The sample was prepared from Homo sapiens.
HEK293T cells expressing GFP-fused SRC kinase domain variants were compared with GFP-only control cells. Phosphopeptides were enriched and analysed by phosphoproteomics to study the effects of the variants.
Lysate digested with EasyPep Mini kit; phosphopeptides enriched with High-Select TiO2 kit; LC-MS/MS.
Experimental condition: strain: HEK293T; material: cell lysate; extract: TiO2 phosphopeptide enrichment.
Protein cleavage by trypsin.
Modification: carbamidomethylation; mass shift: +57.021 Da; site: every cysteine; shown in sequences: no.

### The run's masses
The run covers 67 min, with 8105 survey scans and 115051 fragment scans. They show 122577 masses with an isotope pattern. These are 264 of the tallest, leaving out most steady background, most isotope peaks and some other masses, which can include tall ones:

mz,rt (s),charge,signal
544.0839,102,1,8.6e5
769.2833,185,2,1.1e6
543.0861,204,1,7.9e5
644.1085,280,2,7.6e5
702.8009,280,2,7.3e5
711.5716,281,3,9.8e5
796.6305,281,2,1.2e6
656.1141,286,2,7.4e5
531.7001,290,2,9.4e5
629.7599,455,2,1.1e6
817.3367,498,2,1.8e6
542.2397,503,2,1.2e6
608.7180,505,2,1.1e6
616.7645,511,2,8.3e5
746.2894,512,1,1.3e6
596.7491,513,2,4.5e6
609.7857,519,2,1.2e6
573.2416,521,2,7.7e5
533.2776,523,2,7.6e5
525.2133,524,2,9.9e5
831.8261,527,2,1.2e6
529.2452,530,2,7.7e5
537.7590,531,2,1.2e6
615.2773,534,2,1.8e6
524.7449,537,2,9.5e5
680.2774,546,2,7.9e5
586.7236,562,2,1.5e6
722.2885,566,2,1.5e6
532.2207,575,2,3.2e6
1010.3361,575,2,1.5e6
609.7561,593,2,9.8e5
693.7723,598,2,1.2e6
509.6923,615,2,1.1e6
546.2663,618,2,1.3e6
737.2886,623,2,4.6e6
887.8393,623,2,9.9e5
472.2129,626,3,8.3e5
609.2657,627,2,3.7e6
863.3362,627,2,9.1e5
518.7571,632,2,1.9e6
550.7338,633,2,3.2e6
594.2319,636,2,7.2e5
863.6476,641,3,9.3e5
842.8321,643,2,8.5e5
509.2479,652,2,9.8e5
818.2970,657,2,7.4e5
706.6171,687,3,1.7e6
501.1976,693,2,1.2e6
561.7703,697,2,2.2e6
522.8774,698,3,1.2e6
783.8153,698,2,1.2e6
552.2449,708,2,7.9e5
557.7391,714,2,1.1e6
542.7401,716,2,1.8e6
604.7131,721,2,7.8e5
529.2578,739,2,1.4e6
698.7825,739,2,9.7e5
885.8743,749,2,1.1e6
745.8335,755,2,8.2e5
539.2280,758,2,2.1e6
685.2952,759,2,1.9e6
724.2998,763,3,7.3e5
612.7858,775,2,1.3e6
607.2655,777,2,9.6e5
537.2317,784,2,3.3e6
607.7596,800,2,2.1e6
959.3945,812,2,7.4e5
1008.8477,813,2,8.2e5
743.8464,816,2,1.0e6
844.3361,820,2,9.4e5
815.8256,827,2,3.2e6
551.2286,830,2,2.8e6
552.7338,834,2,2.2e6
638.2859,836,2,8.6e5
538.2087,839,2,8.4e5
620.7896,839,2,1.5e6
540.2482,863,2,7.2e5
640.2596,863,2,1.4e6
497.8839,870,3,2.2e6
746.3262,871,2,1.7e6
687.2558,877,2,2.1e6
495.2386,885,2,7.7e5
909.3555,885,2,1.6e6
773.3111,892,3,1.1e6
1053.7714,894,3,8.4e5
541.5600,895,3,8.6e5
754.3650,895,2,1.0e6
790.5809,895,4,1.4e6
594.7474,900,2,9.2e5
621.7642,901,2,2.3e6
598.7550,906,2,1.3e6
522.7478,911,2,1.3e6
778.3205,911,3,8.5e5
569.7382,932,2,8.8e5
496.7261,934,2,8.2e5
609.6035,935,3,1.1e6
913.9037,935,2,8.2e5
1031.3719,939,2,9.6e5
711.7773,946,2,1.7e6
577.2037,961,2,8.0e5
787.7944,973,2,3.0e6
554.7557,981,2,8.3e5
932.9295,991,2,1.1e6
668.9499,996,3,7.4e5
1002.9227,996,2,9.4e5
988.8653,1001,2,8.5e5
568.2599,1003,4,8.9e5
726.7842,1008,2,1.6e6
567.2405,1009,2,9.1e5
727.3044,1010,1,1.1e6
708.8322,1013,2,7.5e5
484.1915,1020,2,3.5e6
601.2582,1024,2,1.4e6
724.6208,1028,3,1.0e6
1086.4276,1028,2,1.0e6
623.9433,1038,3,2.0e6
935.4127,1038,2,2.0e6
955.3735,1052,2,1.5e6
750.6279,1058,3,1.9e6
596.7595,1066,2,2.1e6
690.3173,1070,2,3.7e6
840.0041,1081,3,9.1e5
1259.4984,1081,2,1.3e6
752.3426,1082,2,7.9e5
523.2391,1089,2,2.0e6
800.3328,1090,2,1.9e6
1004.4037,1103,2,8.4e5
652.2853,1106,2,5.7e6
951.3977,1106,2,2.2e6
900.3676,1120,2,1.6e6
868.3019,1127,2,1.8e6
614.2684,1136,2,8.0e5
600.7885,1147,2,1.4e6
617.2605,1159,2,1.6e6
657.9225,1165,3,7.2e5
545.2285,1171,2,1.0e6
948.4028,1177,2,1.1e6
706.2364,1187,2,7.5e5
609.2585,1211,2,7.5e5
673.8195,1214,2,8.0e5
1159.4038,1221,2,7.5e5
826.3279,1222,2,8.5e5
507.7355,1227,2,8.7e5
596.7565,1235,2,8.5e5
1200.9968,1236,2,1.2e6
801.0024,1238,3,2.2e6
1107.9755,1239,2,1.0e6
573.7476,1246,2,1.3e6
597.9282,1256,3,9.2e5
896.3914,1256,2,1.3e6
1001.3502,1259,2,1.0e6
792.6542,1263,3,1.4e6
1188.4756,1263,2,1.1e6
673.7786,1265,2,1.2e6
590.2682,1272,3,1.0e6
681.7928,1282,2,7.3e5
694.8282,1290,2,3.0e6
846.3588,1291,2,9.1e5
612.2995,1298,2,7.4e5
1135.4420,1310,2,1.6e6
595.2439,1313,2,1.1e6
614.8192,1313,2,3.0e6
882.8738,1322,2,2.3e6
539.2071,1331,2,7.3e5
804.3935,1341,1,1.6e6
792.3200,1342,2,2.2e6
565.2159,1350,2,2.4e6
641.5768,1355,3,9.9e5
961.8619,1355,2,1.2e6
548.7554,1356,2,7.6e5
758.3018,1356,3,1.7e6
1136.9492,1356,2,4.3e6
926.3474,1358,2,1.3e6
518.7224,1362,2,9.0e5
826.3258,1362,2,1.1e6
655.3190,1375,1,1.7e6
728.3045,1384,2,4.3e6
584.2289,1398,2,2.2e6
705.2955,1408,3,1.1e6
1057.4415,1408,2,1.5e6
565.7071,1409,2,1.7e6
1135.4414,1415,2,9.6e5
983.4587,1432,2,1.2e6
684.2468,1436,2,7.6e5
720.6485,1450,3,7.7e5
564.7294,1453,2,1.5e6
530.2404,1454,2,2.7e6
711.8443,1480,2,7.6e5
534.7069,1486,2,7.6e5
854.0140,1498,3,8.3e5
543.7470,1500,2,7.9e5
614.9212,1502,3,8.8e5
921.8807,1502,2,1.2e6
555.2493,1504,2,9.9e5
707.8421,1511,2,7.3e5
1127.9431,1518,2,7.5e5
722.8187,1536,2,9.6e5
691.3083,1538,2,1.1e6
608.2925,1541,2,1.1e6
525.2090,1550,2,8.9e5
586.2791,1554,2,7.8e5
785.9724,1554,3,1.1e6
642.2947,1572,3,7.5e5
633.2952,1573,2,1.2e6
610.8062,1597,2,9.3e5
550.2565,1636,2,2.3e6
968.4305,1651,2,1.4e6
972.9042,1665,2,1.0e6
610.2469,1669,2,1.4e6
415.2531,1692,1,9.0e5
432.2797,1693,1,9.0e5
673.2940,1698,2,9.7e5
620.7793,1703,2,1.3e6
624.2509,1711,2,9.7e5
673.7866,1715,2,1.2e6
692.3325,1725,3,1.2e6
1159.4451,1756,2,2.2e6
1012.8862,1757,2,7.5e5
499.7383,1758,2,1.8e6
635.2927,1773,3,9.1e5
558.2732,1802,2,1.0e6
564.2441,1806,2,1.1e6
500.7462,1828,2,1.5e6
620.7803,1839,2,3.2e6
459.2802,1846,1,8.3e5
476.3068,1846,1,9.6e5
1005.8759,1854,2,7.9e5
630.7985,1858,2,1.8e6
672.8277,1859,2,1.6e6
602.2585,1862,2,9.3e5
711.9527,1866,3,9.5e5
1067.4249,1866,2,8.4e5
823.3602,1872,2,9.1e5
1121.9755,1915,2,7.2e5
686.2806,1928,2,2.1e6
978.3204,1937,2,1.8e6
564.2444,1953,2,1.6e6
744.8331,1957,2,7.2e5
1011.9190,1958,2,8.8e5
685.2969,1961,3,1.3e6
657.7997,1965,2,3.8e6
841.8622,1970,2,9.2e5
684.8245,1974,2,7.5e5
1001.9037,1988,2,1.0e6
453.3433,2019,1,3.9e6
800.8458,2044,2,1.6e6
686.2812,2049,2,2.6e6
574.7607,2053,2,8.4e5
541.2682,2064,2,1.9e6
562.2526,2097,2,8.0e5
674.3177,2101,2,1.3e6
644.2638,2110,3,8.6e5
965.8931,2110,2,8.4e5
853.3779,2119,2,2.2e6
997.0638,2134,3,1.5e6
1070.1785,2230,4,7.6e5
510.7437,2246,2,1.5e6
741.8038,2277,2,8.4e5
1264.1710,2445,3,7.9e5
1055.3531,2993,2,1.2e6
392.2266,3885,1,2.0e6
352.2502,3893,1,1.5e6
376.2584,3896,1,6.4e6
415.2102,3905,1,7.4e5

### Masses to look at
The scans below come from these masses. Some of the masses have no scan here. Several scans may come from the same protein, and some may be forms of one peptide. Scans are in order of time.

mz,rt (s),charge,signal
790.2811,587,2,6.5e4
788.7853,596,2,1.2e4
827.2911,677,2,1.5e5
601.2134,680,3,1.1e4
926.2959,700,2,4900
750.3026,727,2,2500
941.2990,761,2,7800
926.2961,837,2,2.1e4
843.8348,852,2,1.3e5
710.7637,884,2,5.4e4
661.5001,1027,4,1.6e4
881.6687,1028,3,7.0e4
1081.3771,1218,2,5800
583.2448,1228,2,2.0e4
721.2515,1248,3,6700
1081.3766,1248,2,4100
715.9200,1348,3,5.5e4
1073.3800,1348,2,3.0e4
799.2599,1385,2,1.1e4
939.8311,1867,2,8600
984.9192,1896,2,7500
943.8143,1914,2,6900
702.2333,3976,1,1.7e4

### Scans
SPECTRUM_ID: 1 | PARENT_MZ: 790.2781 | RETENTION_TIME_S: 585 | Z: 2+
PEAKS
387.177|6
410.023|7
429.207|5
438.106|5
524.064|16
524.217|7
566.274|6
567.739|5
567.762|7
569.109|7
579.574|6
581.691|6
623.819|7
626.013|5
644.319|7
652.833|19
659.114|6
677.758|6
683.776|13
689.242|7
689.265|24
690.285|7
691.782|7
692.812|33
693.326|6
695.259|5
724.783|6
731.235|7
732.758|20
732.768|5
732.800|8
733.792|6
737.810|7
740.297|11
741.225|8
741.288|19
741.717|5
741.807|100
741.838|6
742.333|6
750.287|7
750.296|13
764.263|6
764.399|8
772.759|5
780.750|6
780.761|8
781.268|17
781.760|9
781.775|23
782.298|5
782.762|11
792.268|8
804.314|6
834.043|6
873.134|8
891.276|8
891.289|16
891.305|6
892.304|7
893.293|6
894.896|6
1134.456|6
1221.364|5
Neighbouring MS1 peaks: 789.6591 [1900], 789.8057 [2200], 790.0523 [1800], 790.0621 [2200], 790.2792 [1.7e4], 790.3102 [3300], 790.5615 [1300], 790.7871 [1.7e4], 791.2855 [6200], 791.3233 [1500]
Best hit: DS[+79.9663]YSSRDY[+79.9663]PSSR
Posterior probability: 0.40
Runners-up: DSY[+79.9663]SSRDY[+79.9663]PSSR (prob. 0.15); DSYS[+79.9663]SRDY[+79.9663]PSSR (prob. 0.10); DSY[+79.9663]SSRDYPS[+79.9663]SR (prob. 0.05)
Same sequence; the site is what is uncertain.
Matched peaks, assuming the first:
- 689.265: y5
- 524.217: y8^2+ +SRD
- 1134.456: y9 +S
- 567.739: y9^2+
- 732.768: y11^2+ +S[+79.9663]Y
- 891.289: b7
- 429.207: y4-NH3
- 683.776: y11-H3PO4^2+
- 741.288: prec-H3PO4^2+
- 781.268: prec-H2O^2+
- 781.760: prec-NH3^2+
- 781.775: prec-H2O^2+ isotope

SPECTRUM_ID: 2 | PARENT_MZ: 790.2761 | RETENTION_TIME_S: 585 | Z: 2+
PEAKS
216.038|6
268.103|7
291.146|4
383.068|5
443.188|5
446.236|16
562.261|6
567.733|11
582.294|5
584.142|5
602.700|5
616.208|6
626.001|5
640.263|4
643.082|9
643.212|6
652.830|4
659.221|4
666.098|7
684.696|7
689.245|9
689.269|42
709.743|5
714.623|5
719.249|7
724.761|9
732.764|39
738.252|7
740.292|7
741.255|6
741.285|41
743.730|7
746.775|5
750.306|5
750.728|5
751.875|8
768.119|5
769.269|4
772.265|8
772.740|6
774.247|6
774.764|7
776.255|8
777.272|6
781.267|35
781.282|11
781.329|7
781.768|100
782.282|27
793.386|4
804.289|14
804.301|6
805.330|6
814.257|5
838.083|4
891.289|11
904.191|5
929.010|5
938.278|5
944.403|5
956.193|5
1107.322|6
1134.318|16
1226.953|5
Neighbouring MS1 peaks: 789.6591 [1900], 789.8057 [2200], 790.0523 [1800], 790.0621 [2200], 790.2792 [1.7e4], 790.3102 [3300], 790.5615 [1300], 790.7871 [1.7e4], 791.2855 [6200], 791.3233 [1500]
Best hit: DSY[+79.9663]SSRDY[+79.9663]PSSR
Posterior probability: 0.90
Matched peaks:
- 446.236: y4
- 689.269: y5 +Y[+79.9663]
- 804.289: y6 +D
- 567.733: y9^2+ +SSR
- 689.245: y10^2+ +Y[+79.9663]
- 732.764: y11^2+ +S
- 776.255: b6
- 891.289: b7 +D
- 1134.318: b8 +Y[+79.9663]
- 741.285: prec-H3PO4^2+
- 781.267: prec-H2O^2+
- 781.768: prec-NH3^2+

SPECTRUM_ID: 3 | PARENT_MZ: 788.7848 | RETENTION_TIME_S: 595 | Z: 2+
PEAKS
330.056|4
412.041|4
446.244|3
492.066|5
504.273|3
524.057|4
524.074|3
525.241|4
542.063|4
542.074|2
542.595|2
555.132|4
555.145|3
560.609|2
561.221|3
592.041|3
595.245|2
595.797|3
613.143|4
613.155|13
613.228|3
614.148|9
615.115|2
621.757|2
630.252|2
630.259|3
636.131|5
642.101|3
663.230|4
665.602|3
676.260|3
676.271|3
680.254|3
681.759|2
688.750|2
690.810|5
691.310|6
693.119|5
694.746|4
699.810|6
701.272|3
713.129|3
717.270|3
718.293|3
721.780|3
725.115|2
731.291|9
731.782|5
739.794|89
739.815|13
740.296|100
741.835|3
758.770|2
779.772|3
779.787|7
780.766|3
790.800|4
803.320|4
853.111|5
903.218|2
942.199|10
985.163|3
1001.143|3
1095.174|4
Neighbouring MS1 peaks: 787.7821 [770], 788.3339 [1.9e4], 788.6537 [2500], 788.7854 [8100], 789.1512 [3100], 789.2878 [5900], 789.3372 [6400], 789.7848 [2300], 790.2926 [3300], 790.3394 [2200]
Best hit: GYS[+79.9663]DRDGY[+79.9663]GRDR
Posterior probability: 0.80
Runners-up: GY[+79.9663]SDRDGY[+79.9663]GRDR (prob. 0.05)
Same sequence; the site is what is uncertain.
Matched peaks, assuming the first:
- 446.244: y3 +RDR
- 803.320: y6 +GY[+79.9663]G
- 595.245: y9^2+ +DRD
- 676.271: b6-H3PO4
- 739.794: prec-H3PO4^2+
- 779.772: prec-H2O^2+
- 740.296: prec-H3PO4^2+ isotope

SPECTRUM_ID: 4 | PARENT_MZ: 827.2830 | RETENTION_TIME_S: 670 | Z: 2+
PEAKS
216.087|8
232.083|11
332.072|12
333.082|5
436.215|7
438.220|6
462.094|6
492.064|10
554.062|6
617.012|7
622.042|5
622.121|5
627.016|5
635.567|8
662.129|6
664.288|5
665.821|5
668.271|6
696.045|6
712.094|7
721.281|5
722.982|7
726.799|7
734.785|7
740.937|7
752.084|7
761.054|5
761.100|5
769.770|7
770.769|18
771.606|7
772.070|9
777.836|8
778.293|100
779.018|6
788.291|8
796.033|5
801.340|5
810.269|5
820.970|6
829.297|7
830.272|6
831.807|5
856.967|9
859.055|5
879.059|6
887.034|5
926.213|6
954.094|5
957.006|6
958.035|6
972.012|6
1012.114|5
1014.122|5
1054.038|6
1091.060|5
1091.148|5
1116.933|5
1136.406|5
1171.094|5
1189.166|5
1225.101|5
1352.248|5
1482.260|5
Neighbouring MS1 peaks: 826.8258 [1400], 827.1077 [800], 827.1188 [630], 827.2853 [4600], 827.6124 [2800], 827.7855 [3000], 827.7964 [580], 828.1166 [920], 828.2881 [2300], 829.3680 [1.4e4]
Best hit: DGY[+79.9663]GGS[+79.9663]RDSYSSSR
Posterior probability: 0.35
Runners-up: DGY[+79.9663]GGSRDSY[+79.9663]SSSR (prob. 0.10)
Same sequence; the site is what is uncertain.
Matched peaks, assuming the first:
- 436.215: y4
- 801.340: y7 +DSY
- 769.770: y13^2+
- 778.293: prec-H3PO4^2+

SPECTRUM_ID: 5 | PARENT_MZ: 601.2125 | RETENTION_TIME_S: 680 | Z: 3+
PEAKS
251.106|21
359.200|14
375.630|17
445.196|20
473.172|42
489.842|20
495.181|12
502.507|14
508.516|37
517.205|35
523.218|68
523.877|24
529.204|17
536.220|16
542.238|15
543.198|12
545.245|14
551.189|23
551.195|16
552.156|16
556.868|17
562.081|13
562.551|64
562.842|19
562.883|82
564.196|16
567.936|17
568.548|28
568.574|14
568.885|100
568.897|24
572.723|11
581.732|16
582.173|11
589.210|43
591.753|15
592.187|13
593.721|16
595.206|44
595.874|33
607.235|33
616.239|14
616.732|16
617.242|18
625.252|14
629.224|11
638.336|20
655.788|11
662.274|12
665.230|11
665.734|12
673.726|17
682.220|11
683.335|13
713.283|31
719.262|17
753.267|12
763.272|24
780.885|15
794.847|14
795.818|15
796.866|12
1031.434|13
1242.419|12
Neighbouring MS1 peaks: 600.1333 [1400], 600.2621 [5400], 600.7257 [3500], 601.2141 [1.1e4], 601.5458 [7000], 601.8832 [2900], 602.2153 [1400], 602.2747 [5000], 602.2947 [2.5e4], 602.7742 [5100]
Best hit: DYGHSSS[+79.9663]RDDY[+79.9663]PSR
Posterior probability: 0.50
Runners-up: DYGHSSSRDDY[+79.9663]PS[+79.9663]R (prob. 0.20); DYGHSS[+79.9663]SRDDY[+79.9663]PSR (prob. 0.05); DYGHS[+79.9663]SSRDDY[+79.9663]PSR (prob. 0.05)
Same sequence; the site is what is uncertain.
Matched peaks, assuming the first:
- 359.200: y3 +PSR
- 1242.419: y9
- 665.230: y10^2+ +S
- 508.516: y12^3+ +GH
- 473.172: b4
- 543.198: b9^2+
- 529.204: y8-H3PO4^2+
- 572.723: y9-H3PO4^2+
- 616.239: y10-H3PO4^2+
- 713.283: y12-H3PO4^2+
- 753.267: y12-H2O^2+
- 629.224: b6-H2O
- 592.187: b10-NH3^2+
- 251.106: a2
- 568.548: prec-H3PO4^3+
- 595.206: prec-H2O^3+
- 665.734: y10^2+ isotope

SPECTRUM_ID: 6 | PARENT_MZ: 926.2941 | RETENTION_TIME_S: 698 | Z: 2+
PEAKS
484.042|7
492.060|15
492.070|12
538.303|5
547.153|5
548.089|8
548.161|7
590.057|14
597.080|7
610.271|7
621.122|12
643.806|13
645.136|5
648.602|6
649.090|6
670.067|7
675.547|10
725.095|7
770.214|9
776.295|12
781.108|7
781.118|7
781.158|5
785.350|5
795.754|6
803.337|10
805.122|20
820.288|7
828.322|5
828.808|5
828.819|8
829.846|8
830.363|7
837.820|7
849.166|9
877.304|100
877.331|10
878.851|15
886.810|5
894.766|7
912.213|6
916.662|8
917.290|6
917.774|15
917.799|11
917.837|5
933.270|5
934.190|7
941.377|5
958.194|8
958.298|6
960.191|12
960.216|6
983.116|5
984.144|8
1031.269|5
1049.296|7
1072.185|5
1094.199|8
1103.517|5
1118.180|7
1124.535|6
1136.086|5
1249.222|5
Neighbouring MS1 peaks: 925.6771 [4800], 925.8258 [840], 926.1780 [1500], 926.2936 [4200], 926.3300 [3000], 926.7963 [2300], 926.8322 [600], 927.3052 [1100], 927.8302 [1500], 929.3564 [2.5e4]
Best hit: not identified

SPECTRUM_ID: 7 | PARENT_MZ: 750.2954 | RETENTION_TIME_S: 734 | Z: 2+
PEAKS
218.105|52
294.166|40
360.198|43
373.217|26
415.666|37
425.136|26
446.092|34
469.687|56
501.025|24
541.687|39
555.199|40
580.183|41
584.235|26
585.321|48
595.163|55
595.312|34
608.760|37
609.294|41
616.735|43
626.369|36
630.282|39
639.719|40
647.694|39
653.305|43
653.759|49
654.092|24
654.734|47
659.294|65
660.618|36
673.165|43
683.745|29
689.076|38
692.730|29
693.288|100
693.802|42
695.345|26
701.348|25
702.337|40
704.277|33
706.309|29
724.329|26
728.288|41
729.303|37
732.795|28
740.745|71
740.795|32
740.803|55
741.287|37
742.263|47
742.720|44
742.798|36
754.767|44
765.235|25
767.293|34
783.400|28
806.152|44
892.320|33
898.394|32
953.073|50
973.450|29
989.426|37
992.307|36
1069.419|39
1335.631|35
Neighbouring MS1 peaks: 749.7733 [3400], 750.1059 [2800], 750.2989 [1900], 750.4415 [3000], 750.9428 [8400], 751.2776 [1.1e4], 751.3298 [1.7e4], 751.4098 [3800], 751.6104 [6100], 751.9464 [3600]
Best hit: DS[+79.9663]YSSRDYPSSR
Posterior probability: 0.35
Runners-up: DSY[+79.9663]SSRDYPSSR (prob. 0.20); DSYSS[+79.9663]RDYPSSR (prob. 0.20); DSYS[+79.9663]SRDYPSSR (prob. 0.15)
Same sequence; the site is what is uncertain.
Matched peaks, assuming the first:
- 609.294: y5
- 724.329: y6 +D
- 446.092: b3 +DS[+79.9663]Y
- 706.309: y6-H2O
- 654.734: b11-NH3^2+
- 741.287: prec-H2O^2+

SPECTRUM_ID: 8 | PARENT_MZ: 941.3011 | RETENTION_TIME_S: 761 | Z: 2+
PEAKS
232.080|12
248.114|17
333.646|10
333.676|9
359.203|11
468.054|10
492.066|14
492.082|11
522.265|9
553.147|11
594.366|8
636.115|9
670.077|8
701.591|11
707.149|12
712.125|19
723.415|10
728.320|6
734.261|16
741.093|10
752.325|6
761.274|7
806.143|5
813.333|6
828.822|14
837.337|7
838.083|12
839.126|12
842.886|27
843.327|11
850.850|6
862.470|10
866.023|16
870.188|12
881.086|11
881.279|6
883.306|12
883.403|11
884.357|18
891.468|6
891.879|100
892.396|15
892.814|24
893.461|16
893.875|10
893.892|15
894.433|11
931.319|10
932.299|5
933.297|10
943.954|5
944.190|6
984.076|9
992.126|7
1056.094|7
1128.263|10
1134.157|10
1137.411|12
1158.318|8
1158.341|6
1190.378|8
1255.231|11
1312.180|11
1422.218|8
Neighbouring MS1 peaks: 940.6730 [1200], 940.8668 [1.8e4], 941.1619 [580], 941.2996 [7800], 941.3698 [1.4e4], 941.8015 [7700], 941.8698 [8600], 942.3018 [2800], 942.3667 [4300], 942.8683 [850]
Best hit: DY[+79.9663]GHS[+79.9663]S[+79.9663]SRDDYPSR
Posterior probability: 0.20
Runners-up: DY[+79.9663]GHSS[+79.9663]S[+79.9663]RDDYPSR (prob. 0.20); DY[+79.9663]GHS[+79.9663]SS[+79.9663]RDDYPSR (prob. 0.15)
Same sequence; the site is what is uncertain.
Matched peaks, assuming the first:
- 359.203: y3 +PSR
- 522.265: y4 +Y
- 752.325: y6 +DD
- 553.147: b4
- 932.299: prec-H2O^2+

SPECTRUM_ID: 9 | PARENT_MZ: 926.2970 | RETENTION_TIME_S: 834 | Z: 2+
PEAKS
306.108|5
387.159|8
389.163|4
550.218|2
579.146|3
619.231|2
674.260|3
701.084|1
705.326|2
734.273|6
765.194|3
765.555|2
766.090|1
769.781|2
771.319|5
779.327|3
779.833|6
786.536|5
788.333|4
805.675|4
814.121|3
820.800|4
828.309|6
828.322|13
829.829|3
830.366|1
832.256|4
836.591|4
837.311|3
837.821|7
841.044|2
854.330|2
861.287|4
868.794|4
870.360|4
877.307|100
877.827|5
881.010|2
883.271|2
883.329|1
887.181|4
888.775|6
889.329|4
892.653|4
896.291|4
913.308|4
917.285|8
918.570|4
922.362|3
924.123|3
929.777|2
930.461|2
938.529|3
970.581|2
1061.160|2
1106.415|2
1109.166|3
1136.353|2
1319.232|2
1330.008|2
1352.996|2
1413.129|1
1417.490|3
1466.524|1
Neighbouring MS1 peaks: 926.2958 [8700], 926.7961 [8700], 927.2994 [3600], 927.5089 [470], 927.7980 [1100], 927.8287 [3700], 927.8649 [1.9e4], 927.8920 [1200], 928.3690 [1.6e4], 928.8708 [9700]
Best hit: DRDYS[+79.9663]DHPS[+79.9663]GGSY[+79.9663]R
Posterior probability: 0.25
Runners-up: DRDYS[+79.9663]DHPS[+79.9663]GGS[+79.9663]YR (prob. 0.10); DRDYS[+79.9663]DHPSGGS[+79.9663]Y[+79.9663]R (prob. 0.10)
Same sequence; the site is what is uncertain.
Matched peaks, assuming the first:
- 619.231: y5
- 883.271: y7 +PS[+79.9663]
- 868.794: y13^2+
- 387.159: b3 +DRD
- 550.218: b4 +Y
- 832.256: b6 +S[+79.9663]D
- 922.362: y8-H3PO4
- 734.273: b6-H3PO4
- 877.307: prec-H3PO4^2+
- 917.285: prec-H2O^2+

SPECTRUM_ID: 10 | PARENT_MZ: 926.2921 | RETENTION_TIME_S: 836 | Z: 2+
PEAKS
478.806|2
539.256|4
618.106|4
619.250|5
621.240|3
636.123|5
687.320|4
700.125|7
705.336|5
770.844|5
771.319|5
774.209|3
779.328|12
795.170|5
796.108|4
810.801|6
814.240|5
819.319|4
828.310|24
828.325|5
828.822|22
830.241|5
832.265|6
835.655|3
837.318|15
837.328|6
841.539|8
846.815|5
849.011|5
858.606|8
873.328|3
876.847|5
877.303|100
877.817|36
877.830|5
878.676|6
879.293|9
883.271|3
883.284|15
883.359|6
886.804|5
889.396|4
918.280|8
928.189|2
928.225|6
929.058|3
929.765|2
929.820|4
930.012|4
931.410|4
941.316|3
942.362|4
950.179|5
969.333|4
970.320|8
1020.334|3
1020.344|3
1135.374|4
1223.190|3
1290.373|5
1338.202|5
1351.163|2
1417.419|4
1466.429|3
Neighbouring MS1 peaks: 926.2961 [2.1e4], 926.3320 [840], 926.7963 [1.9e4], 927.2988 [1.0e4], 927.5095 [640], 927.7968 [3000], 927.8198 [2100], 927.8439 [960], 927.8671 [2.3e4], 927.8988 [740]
Best hit: DRDY[+79.9663]SDHPS[+79.9663]GGSY[+79.9663]R
Posterior probability: 0.10
Runners-up: DRDY[+79.9663]SDHPSGGS[+79.9663]Y[+79.9663]R (prob. 0.05); DRDY[+79.9663]SDHPS[+79.9663]GGS[+79.9663]YR (prob. 0.05); DRDYS[+79.9663]DHPSGGS[+79.9663]Y[+79.9663]R (prob. 0.05)
Same sequence; the site is what is uncertain.
Matched peaks, assuming the first:
- 883.271: y7
- 1020.334: y8 +H
- 1135.374: y9 +D
- 832.265: b6
- 1290.373: b10
- 814.240: b6-H2O
- 1417.419: b12-NH3
- 830.241: b13-H2O^2+
- 877.303: prec-H3PO4^2+

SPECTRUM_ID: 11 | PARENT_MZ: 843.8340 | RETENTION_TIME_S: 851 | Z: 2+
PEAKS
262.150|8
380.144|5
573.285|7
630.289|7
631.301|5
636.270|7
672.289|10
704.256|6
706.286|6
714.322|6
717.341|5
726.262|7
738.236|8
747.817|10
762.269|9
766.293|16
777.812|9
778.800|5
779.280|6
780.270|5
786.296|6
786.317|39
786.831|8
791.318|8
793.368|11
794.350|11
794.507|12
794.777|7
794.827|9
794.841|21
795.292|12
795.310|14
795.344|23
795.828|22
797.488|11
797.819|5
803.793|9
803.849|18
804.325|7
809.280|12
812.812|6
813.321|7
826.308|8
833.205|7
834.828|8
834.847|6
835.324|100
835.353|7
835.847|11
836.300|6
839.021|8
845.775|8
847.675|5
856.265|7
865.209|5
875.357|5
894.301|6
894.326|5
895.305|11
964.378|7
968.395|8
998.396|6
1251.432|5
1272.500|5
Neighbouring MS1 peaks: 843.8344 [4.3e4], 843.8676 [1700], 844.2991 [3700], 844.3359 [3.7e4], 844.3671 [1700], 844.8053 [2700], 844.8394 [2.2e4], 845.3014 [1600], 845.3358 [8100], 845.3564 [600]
Best hit: DYTY[+79.9663]RDYGHSSSR
Posterior probability: 0.80
Runners-up: DY[+79.9663]TYRDYGHSSSR (prob. 0.20)
Same sequence; the site is what is uncertain.
Matched peaks, assuming the first:
- 262.150: y2 +SR
- 573.285: y5 +HSS
- 630.289: y6 +G
- 793.368: y7 +Y
- 786.317: y12^2+
- 380.144: b3 +DYT
- 779.280: b5 +Y[+79.9663]R
- 894.301: b6 +D
- 1251.432: b9 +YGH
- 777.812: y12-NH3^2+
- 704.256: b11-H2O^2+
- 794.841: prec-H3PO4^2+
- 834.828: prec-H2O^2+
- 835.324: prec-NH3^2+
- 795.344: prec-H3PO4^2+ isotope

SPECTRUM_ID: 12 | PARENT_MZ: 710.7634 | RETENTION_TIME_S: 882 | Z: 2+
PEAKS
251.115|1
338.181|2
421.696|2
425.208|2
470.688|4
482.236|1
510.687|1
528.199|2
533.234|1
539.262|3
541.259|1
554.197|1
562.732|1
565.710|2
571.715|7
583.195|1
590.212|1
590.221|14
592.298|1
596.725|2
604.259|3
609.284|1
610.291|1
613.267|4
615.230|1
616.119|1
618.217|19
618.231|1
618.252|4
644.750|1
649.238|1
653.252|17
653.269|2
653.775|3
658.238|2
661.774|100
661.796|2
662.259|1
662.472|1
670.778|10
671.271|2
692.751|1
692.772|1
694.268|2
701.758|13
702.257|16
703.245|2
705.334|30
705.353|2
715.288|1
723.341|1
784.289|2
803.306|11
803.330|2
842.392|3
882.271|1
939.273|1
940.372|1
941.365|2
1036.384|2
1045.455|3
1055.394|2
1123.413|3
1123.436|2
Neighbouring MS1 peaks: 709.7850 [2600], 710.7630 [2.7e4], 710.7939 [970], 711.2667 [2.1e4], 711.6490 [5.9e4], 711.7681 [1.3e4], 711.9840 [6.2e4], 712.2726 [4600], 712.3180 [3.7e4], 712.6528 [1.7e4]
Best hit: DYSDHPS[+79.9663]GGSYR
Posterior probability: 0.99
Matched peaks:
- 338.181: y2 +YR
- 425.208: y3 +S
- 482.236: y4 +G
- 539.262: y5 +G
- 803.306: y7 +PS[+79.9663]
- 940.372: y8 +H
- 470.688: y8^2+
- 1055.394: y9 +D
- 528.199: y9^2+
- 571.715: y10^2+ +S
- 653.252: y11^2+ +Y
- 618.217: b5
- 882.271: b7 +PS[+79.9663]
- 939.273: b8 +G
- 705.334: y7-H3PO4
- 842.392: y8-H3PO4
- 421.696: y8-H3PO4^2+
- 604.259: y11-H3PO4^2+
- 784.289: b7-H3PO4
- 590.221: a5
- 661.774: prec-H3PO4^2+
- 701.758: prec-H2O^2+
- 702.257: prec-NH3^2+

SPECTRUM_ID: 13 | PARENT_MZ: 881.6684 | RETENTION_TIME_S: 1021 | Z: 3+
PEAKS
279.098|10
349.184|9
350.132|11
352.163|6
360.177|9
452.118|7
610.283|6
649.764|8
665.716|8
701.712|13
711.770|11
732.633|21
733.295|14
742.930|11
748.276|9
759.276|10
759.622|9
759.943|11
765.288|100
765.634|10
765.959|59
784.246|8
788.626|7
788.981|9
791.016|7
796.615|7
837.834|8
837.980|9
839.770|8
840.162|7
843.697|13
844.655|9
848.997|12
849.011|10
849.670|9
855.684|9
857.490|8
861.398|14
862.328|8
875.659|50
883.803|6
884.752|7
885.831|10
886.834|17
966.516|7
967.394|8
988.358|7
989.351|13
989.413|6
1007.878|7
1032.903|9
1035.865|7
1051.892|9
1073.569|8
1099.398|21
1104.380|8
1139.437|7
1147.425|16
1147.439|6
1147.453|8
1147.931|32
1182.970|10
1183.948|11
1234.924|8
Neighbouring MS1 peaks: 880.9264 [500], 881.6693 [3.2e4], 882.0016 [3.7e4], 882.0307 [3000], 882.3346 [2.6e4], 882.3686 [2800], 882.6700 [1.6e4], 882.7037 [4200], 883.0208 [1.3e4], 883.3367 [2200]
Best hit: DYAPPPRDY[+79.9663]TY[+79.9663]RDY[+79.9663]GHSSSR
Posterior probability: 0.40
Matched peaks:
- 349.184: y3 +SSR
- 988.358: y8
- 1147.425: y17^2+
- 765.288: y17^3+
- 279.098: b2 +DY
- 350.132: b3 +A
- 885.831: b13^2+
- 1035.865: b15^2+ +Y[+79.9663]G
- 1104.380: b16^2+ +H
- 1234.924: b19^2+ +SSS
- 848.997: prec-H3PO4^3+
- 875.659: prec-H2O^3+
- 1147.931: y17^2+ isotope

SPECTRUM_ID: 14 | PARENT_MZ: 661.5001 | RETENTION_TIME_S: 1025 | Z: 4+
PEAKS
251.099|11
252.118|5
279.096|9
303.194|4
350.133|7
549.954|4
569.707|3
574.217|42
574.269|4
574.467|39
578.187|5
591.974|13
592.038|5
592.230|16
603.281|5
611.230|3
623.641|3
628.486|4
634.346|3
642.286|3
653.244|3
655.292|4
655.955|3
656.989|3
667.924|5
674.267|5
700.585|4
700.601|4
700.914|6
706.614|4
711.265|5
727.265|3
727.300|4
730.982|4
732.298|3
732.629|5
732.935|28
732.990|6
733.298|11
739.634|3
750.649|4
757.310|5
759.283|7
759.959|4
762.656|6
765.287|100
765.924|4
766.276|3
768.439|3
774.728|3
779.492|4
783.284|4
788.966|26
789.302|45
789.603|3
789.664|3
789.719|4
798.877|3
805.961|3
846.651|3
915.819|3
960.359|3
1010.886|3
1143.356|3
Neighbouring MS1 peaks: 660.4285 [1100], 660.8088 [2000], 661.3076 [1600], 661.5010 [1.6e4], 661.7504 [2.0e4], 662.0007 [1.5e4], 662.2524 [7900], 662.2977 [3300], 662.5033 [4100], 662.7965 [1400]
Best hit: no reliable match

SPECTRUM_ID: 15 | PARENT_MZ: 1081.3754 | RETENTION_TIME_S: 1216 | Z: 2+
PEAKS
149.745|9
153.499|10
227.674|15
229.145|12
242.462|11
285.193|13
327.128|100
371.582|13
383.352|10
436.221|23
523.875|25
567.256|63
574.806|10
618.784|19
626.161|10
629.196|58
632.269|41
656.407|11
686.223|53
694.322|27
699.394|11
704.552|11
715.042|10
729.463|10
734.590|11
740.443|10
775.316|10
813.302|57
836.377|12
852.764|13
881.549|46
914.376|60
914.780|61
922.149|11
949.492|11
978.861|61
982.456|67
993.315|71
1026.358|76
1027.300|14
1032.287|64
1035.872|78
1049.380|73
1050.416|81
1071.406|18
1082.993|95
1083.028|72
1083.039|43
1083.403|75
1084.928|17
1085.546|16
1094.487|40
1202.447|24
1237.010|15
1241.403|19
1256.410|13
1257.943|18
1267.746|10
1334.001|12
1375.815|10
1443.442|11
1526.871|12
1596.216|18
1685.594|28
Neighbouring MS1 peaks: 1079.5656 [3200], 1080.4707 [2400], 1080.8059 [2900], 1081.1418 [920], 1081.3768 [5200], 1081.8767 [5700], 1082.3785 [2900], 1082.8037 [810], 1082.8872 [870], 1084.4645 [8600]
Best hit: GGHM[+15.9949]DDGGY[+79.9663]SM[+15.9949]NFNMSSSR
Posterior probability: 0.40
Runners-up: GGHM[+15.9949]DDGGYS[+79.9663]M[+15.9949]NFNMSSSR (prob. 0.15)
Same sequence; the site is what is uncertain.
Matched peaks, assuming the first:
- 436.221: y4
- 567.256: y5 +M
- 629.196: b6
- 686.223: b7 +G
- 1049.380: prec-CH4SO^2+

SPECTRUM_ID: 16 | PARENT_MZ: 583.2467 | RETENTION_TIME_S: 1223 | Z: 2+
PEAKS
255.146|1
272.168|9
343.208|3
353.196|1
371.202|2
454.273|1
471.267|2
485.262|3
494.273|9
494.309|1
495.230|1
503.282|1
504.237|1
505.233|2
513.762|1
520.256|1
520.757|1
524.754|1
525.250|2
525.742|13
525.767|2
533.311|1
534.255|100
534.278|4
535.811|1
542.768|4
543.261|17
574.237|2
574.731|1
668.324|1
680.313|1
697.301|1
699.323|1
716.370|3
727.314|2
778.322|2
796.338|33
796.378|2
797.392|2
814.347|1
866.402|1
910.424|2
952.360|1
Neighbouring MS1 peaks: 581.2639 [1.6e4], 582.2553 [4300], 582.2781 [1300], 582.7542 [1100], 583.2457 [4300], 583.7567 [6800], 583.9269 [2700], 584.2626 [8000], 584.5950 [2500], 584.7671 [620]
Best hit: RDVY[+79.9663]LS[+79.9663]PR
Posterior probability: 0.99
Matched peaks:
- 272.168: y2 +PR
- 371.202: b3 +RDV
- 727.314: b5 +Y[+79.9663]L
- 255.146: y2-NH3
- 454.273: y4-H3PO4
- 697.301: y5-H3PO4
- 796.378: y6-H3PO4
- 353.196: b3-H2O
- 796.338: b6-H3PO4
- 343.208: a3
- 699.323: a5
- 534.255: prec-H3PO4^2+
- 574.237: prec-H2O^2+
- 574.731: prec-NH3^2+

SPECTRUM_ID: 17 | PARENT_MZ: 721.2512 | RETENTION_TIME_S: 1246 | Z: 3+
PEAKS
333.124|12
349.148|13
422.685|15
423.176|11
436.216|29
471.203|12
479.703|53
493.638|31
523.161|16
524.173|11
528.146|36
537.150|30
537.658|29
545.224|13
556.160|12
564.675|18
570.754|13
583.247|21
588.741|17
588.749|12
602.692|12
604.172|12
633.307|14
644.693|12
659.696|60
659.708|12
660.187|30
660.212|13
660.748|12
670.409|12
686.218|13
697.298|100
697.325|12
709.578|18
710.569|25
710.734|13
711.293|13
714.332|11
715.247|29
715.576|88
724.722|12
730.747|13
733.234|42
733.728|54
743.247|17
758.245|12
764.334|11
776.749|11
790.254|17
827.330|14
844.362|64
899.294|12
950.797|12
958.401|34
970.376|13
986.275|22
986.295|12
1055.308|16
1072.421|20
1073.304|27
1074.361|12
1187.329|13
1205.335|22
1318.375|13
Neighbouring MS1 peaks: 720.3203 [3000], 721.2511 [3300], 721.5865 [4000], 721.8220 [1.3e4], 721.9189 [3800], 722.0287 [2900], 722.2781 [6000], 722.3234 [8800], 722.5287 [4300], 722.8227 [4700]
Best hit: GGHM[+15.9949]DDGGY[+79.9663]SMNFNM[+15.9949]SSSR
Posterior probability: 0.99
Matched peaks:
- 436.216: y4
- 583.247: y5 +M[+15.9949]
- 697.298: y6 +N
- 349.148: y6^2+
- 844.362: y7 +F
- 422.685: y7^2+
- 958.401: y8 +N
- 479.703: y8^2+
- 545.224: y9^2+ +M
- 588.741: y10^2+ +S
- 686.218: b7
- 743.247: b8 +G
- 986.275: b9 +Y[+79.9663]
- 493.638: b9^2+
- 1073.304: b10 +S
- 537.150: b10^2+
- 1318.375: b12 +MN
- 659.696: b12^2+
- 733.234: b13^2+ +F
- 790.254: b14^2+ +N
- 950.797: b17^2+ +M[+15.9949]SS
- 827.330: y7-NH3
- 1072.421: y9-NH3
- 1055.308: b10-H2O
- 528.146: b10-H2O^2+
- 724.722: b13-NH3^2+
- 715.247: prec-H2O^3+
- 715.576: prec-NH3^3+
- 333.124: int(SMN)

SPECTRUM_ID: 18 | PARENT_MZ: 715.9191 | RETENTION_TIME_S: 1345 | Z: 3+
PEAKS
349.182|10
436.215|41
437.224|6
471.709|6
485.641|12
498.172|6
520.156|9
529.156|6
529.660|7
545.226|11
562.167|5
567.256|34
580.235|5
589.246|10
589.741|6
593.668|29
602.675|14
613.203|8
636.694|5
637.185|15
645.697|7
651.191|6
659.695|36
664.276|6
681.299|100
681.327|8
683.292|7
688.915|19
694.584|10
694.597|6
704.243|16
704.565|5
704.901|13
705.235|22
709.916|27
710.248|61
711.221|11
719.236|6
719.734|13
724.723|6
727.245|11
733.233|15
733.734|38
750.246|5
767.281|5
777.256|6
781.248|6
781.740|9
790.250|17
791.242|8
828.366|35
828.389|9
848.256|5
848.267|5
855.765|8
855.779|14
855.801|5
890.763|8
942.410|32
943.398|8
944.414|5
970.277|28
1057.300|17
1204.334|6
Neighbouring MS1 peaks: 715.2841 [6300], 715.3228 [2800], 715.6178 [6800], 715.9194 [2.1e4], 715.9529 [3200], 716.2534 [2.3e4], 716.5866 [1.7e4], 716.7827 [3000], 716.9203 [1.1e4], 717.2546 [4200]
Compared with scan 17, this peptide measures about 16.00 Da lighter. The peaks in common include scan 17's b12^2+, b13^2+, b14^2+, y4 and y9^2+. Shifted by that mass, divided by the ion's charge: scan 17's b8 to 727.245, b9 to 970.277, b9^2+ to 485.641, b10 to 1057.300, b10^2+ to 529.156.
Best hit: GGHMDDGGY[+79.9663]SM[+15.9949]NFNMSSSR
Posterior probability: 0.99
Matched peaks:
- 349.182: y3 +SSR
- 436.215: y4 +S
- 567.256: y5 +M
- 681.299: y6 +N
- 828.366: y7 +F
- 942.410: y8 +N
- 471.709: y8^2+
- 545.226: y9^2+ +M[+15.9949]
- 710.248: y11^2+ +Y[+79.9663]S
- 767.281: y13^2+ +GG
- 498.172: b5
- 613.203: b6 +D
- 727.245: b8 +GG
- 970.277: b9 +Y[+79.9663]
- 485.641: b9^2+
- 1057.300: b10 +S
- 529.156: b10^2+
- 1204.334: b11 +M[+15.9949]
- 602.675: b11^2+
- 659.695: b12^2+ +N
- 733.233: b13^2+ +F
- 790.250: b14^2+ +N
- 855.779: b15^2+ +M
- 664.276: y6-NH3
- 580.235: y10-NH3^2+
- 520.156: b10-H2O^2+
- 593.668: b11-H2O^2+
- 651.191: b12-NH3^2+
- 724.723: b13-NH3^2+
- 781.248: b14-H2O^2+
- 781.740: b14-NH3^2+
- 890.763: b16-NH3^2+
- 694.584: prec-CH4SO^3+
- 709.916: prec-H2O^3+
- 529.660: b10^2+ isotope

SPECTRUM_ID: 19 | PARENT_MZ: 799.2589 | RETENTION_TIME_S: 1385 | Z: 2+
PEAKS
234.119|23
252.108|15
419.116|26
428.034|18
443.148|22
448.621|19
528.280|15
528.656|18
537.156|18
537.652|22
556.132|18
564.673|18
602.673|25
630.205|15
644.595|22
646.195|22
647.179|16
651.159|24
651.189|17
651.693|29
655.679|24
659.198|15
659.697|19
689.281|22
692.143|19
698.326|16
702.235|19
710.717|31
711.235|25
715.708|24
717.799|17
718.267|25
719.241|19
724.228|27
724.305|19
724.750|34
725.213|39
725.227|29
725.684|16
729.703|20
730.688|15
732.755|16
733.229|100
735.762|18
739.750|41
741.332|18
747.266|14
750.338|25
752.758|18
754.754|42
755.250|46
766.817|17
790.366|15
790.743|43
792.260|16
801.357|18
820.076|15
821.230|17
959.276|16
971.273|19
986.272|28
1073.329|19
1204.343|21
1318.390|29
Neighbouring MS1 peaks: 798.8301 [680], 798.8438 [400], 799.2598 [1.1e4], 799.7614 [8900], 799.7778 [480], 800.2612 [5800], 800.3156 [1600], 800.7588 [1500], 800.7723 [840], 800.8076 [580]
Best hit: GGHM[+15.9949]DDGGY[+79.9663]SMNFN
Posterior probability: 0.40
Matched peaks:
- 252.108: b3 +GGH
- 986.272: b9
- 537.156: b10^2+ +S
- 1204.343: b11 +M
- 602.673: b11^2+
- 1318.390: b12 +N
- 659.697: b12^2+
- 733.229: b13^2+ +F
- 725.227: b8-H2O
- 651.189: b12-NH3^2+
- 724.228: b13-H2O^2+
- 790.743: prec-NH3^2+
- 537.652: b10^2+ isotope

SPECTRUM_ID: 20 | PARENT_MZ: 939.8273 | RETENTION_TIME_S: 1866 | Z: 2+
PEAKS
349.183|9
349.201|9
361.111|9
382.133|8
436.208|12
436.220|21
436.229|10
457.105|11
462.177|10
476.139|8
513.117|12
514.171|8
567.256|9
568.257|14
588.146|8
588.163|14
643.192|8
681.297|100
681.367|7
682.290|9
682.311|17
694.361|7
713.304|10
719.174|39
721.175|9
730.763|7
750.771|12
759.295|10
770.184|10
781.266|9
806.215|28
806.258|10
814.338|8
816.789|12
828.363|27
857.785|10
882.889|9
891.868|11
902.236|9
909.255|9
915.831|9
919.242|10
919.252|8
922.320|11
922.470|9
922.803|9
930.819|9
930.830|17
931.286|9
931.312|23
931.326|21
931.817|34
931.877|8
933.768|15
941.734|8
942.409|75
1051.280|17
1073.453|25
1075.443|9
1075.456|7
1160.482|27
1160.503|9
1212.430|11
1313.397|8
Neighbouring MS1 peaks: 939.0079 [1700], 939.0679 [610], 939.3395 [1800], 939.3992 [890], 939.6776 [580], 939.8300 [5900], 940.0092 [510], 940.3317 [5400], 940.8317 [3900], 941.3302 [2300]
Compared with scan 18, the neutral mass is about 267.10 Da lighter. The peaks in common include that scan's y3, y4, y5, y6, y7 and y8.
Best hit: MDDGGY[+79.9663]SMNFNMSSSR
Posterior probability: 0.99
Matched peaks:
- 349.183: y3 +SSR
- 436.220: y4 +S
- 567.256: y5 +M
- 681.297: y6 +N
- 828.363: y7 +F
- 942.409: y8 +N
- 1073.453: y9 +M
- 1160.482: y10 +S
- 730.763: y12^2+ +GY[+79.9663]
- 759.295: y13^2+ +G
- 816.789: y14^2+ +D
- 476.139: b5
- 719.174: b6 +Y[+79.9663]
- 806.215: b7 +S
- 1051.280: b9 +MN
- 750.771: y13-NH3^2+
- 919.242: b8-H2O
- 930.819: prec-H2O^2+
- 931.312: prec-NH3^2+
- 931.817: prec-NH3^2+ isotope

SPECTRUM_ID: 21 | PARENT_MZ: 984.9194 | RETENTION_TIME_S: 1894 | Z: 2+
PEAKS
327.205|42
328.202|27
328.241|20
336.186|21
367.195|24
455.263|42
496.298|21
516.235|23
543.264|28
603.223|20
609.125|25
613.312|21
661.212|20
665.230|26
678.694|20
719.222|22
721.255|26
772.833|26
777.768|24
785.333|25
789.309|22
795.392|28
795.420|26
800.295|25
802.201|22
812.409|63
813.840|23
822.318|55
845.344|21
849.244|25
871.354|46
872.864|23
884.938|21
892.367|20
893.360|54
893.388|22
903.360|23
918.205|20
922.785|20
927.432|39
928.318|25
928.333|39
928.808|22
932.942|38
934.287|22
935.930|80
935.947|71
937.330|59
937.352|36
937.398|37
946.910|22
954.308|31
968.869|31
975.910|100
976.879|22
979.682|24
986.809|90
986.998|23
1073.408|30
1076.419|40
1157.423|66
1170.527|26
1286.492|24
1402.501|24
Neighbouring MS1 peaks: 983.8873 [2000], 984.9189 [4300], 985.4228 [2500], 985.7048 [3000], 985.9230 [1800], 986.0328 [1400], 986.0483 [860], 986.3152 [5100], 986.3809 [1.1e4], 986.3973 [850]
Best hit: NLVGALDEGDGESAAGS[+79.9663]GGGR
Posterior probability: 0.85
Runners-up: NLVGALDEGDGES[+79.9663]AAGSGGGR (prob. 0.05)
Same sequence; the site is what is uncertain.
Matched peaks, assuming the first:
- 1157.423: y13
- 871.354: y19^2+
- 327.205: b3 +NLV
- 455.263: b5 +GA
- 812.409: b8 +LDE
- 1170.527: b12
- 543.264: y7-H3PO4
- 772.833: y18-H3PO4^2+
- 367.195: b4-NH3
- 795.392: b8-NH3
- 935.930: prec-H3PO4^2+
- 975.910: prec-H2O^2+

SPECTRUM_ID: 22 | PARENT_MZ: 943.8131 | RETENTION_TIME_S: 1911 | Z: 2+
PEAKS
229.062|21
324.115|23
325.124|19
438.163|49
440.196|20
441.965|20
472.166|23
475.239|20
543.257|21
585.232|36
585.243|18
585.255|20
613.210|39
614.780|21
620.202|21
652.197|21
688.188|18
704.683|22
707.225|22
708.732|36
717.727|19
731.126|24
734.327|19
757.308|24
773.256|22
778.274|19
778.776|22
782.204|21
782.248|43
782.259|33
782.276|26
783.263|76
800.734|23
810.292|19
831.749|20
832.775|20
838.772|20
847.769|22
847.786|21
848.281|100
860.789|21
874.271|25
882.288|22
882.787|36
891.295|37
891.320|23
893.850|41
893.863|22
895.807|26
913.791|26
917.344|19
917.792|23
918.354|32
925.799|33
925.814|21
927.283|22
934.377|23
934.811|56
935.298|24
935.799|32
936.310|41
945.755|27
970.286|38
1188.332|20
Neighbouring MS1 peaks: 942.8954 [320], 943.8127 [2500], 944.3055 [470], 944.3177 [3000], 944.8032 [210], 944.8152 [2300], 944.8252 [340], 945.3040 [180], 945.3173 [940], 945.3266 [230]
Best hit: GGHMDDGGY[+79.9663]SMNFNMSS
Posterior probability: 0.99
Matched peaks:
- 438.163: y4
- 585.232: y5 +F
- 917.344: y8 +SMN
- 613.210: b6
- 970.286: b9 +GGY[+79.9663]
- 1188.332: b11 +SM
- 782.259: b14^2+ +NFN
- 847.769: b15^2+ +M
- 891.295: b16^2+ +S
- 773.256: b14-H2O^2+
- 838.772: b15-H2O^2+
- 882.288: b16-H2O^2+
- 882.787: b16-NH3^2+
- 934.811: prec-H2O^2+
- 935.298: prec-NH3^2+
- 935.799: prec-NH3^2+ isotope

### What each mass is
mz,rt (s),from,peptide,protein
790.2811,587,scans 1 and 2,DSY[+79.9663]SSRDY[+79.9663]PSSR,RBMX (or a close relative)
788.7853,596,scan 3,GYS[+79.9663]DRDGY[+79.9663]GRDR (site uncertain),RBMX
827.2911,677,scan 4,DGY[+79.9663]GGS[+79.9663]RDSYSSSR (only a guess),"RBMX (or a close relative), if the peptide is right"
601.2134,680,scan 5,DYGHSSS[+79.9663]RDDY[+79.9663]PSR (site uncertain),RBMX (or a close relative)
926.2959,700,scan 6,unlabelled,-
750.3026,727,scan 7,DS[+79.9663]YSSRDYPSSR (site uncertain),RBMX (or a close relative)
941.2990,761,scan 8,DY[+79.9663]GHS[+79.9663]S[+79.9663]SRDDYPSR (only a guess),"RBMX (or a close relative), if the peptide is right"
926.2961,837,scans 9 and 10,DRDYS[+79.9663]DHPS[+79.9663]GGSY[+79.9663]R (only a guess),"RBMX (or a close relative), if the peptide is right"
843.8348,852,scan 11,DYTY[+79.9663]RDYGHSSSR (site uncertain),RBMX (or a close relative)
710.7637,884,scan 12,DYSDHPS[+79.9663]GGSYR,RBMX (or a close relative)
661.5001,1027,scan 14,unlabelled,-
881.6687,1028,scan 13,DYAPPPRDY[+79.9663]TY[+79.9663]RDY[+79.9663]GHSSSR (only a guess),"RBMX (or a close relative), if the peptide is right"
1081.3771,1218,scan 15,GGHM[+15.9949]DDGGY[+79.9663]SM[+15.9949]NFNMSSSR (only a guess),"RBMX (or a close relative), if the peptide is right"
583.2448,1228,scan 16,RDVY[+79.9663]LS[+79.9663]PR,RBMX (or a close relative)
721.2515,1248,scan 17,GGHM[+15.9949]DDGGY[+79.9663]SMNFNM[+15.9949]SSSR,RBMX (or a close relative)
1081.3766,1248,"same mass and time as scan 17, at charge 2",GGHM[+15.9949]DDGGY[+79.9663]SMNFNM[+15.9949]SSSR,RBMX (or a close relative)
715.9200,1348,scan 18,GGHMDDGGY[+79.9663]SM[+15.9949]NFNMSSSR,RBMX (or a close relative)
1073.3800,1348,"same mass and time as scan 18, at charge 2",GGHMDDGGY[+79.9663]SM[+15.9949]NFNMSSSR,RBMX (or a close relative)
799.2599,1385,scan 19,GGHM[+15.9949]DDGGY[+79.9663]SMNFN (only a guess),"RBMX (or a close relative), if the peptide is right"
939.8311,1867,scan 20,MDDGGY[+79.9663]SMNFNMSSSR,RBMX (or a close relative)
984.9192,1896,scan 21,NLVGALDEGDGESAAGS[+79.9663]GGGR (site uncertain),SOWAHC
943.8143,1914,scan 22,GGHMDDGGY[+79.9663]SMNFNMSS,RBMX (or a close relative)
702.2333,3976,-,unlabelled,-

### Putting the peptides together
- Scans 2, 3, 5, 7, 11, 12, 16, 17, 18, 20 and 22: 9 peptides of RNA-binding motif protein, X chromosome (RBMX, P38159). These scans cover residues 126-144, 203-210, 218-229 and 240-282 of its 391 residues. 8 of the peptides could also come from a close relative. Scans 1, 4, 8, 9, 10, 13, 15 and 19 may belong here too.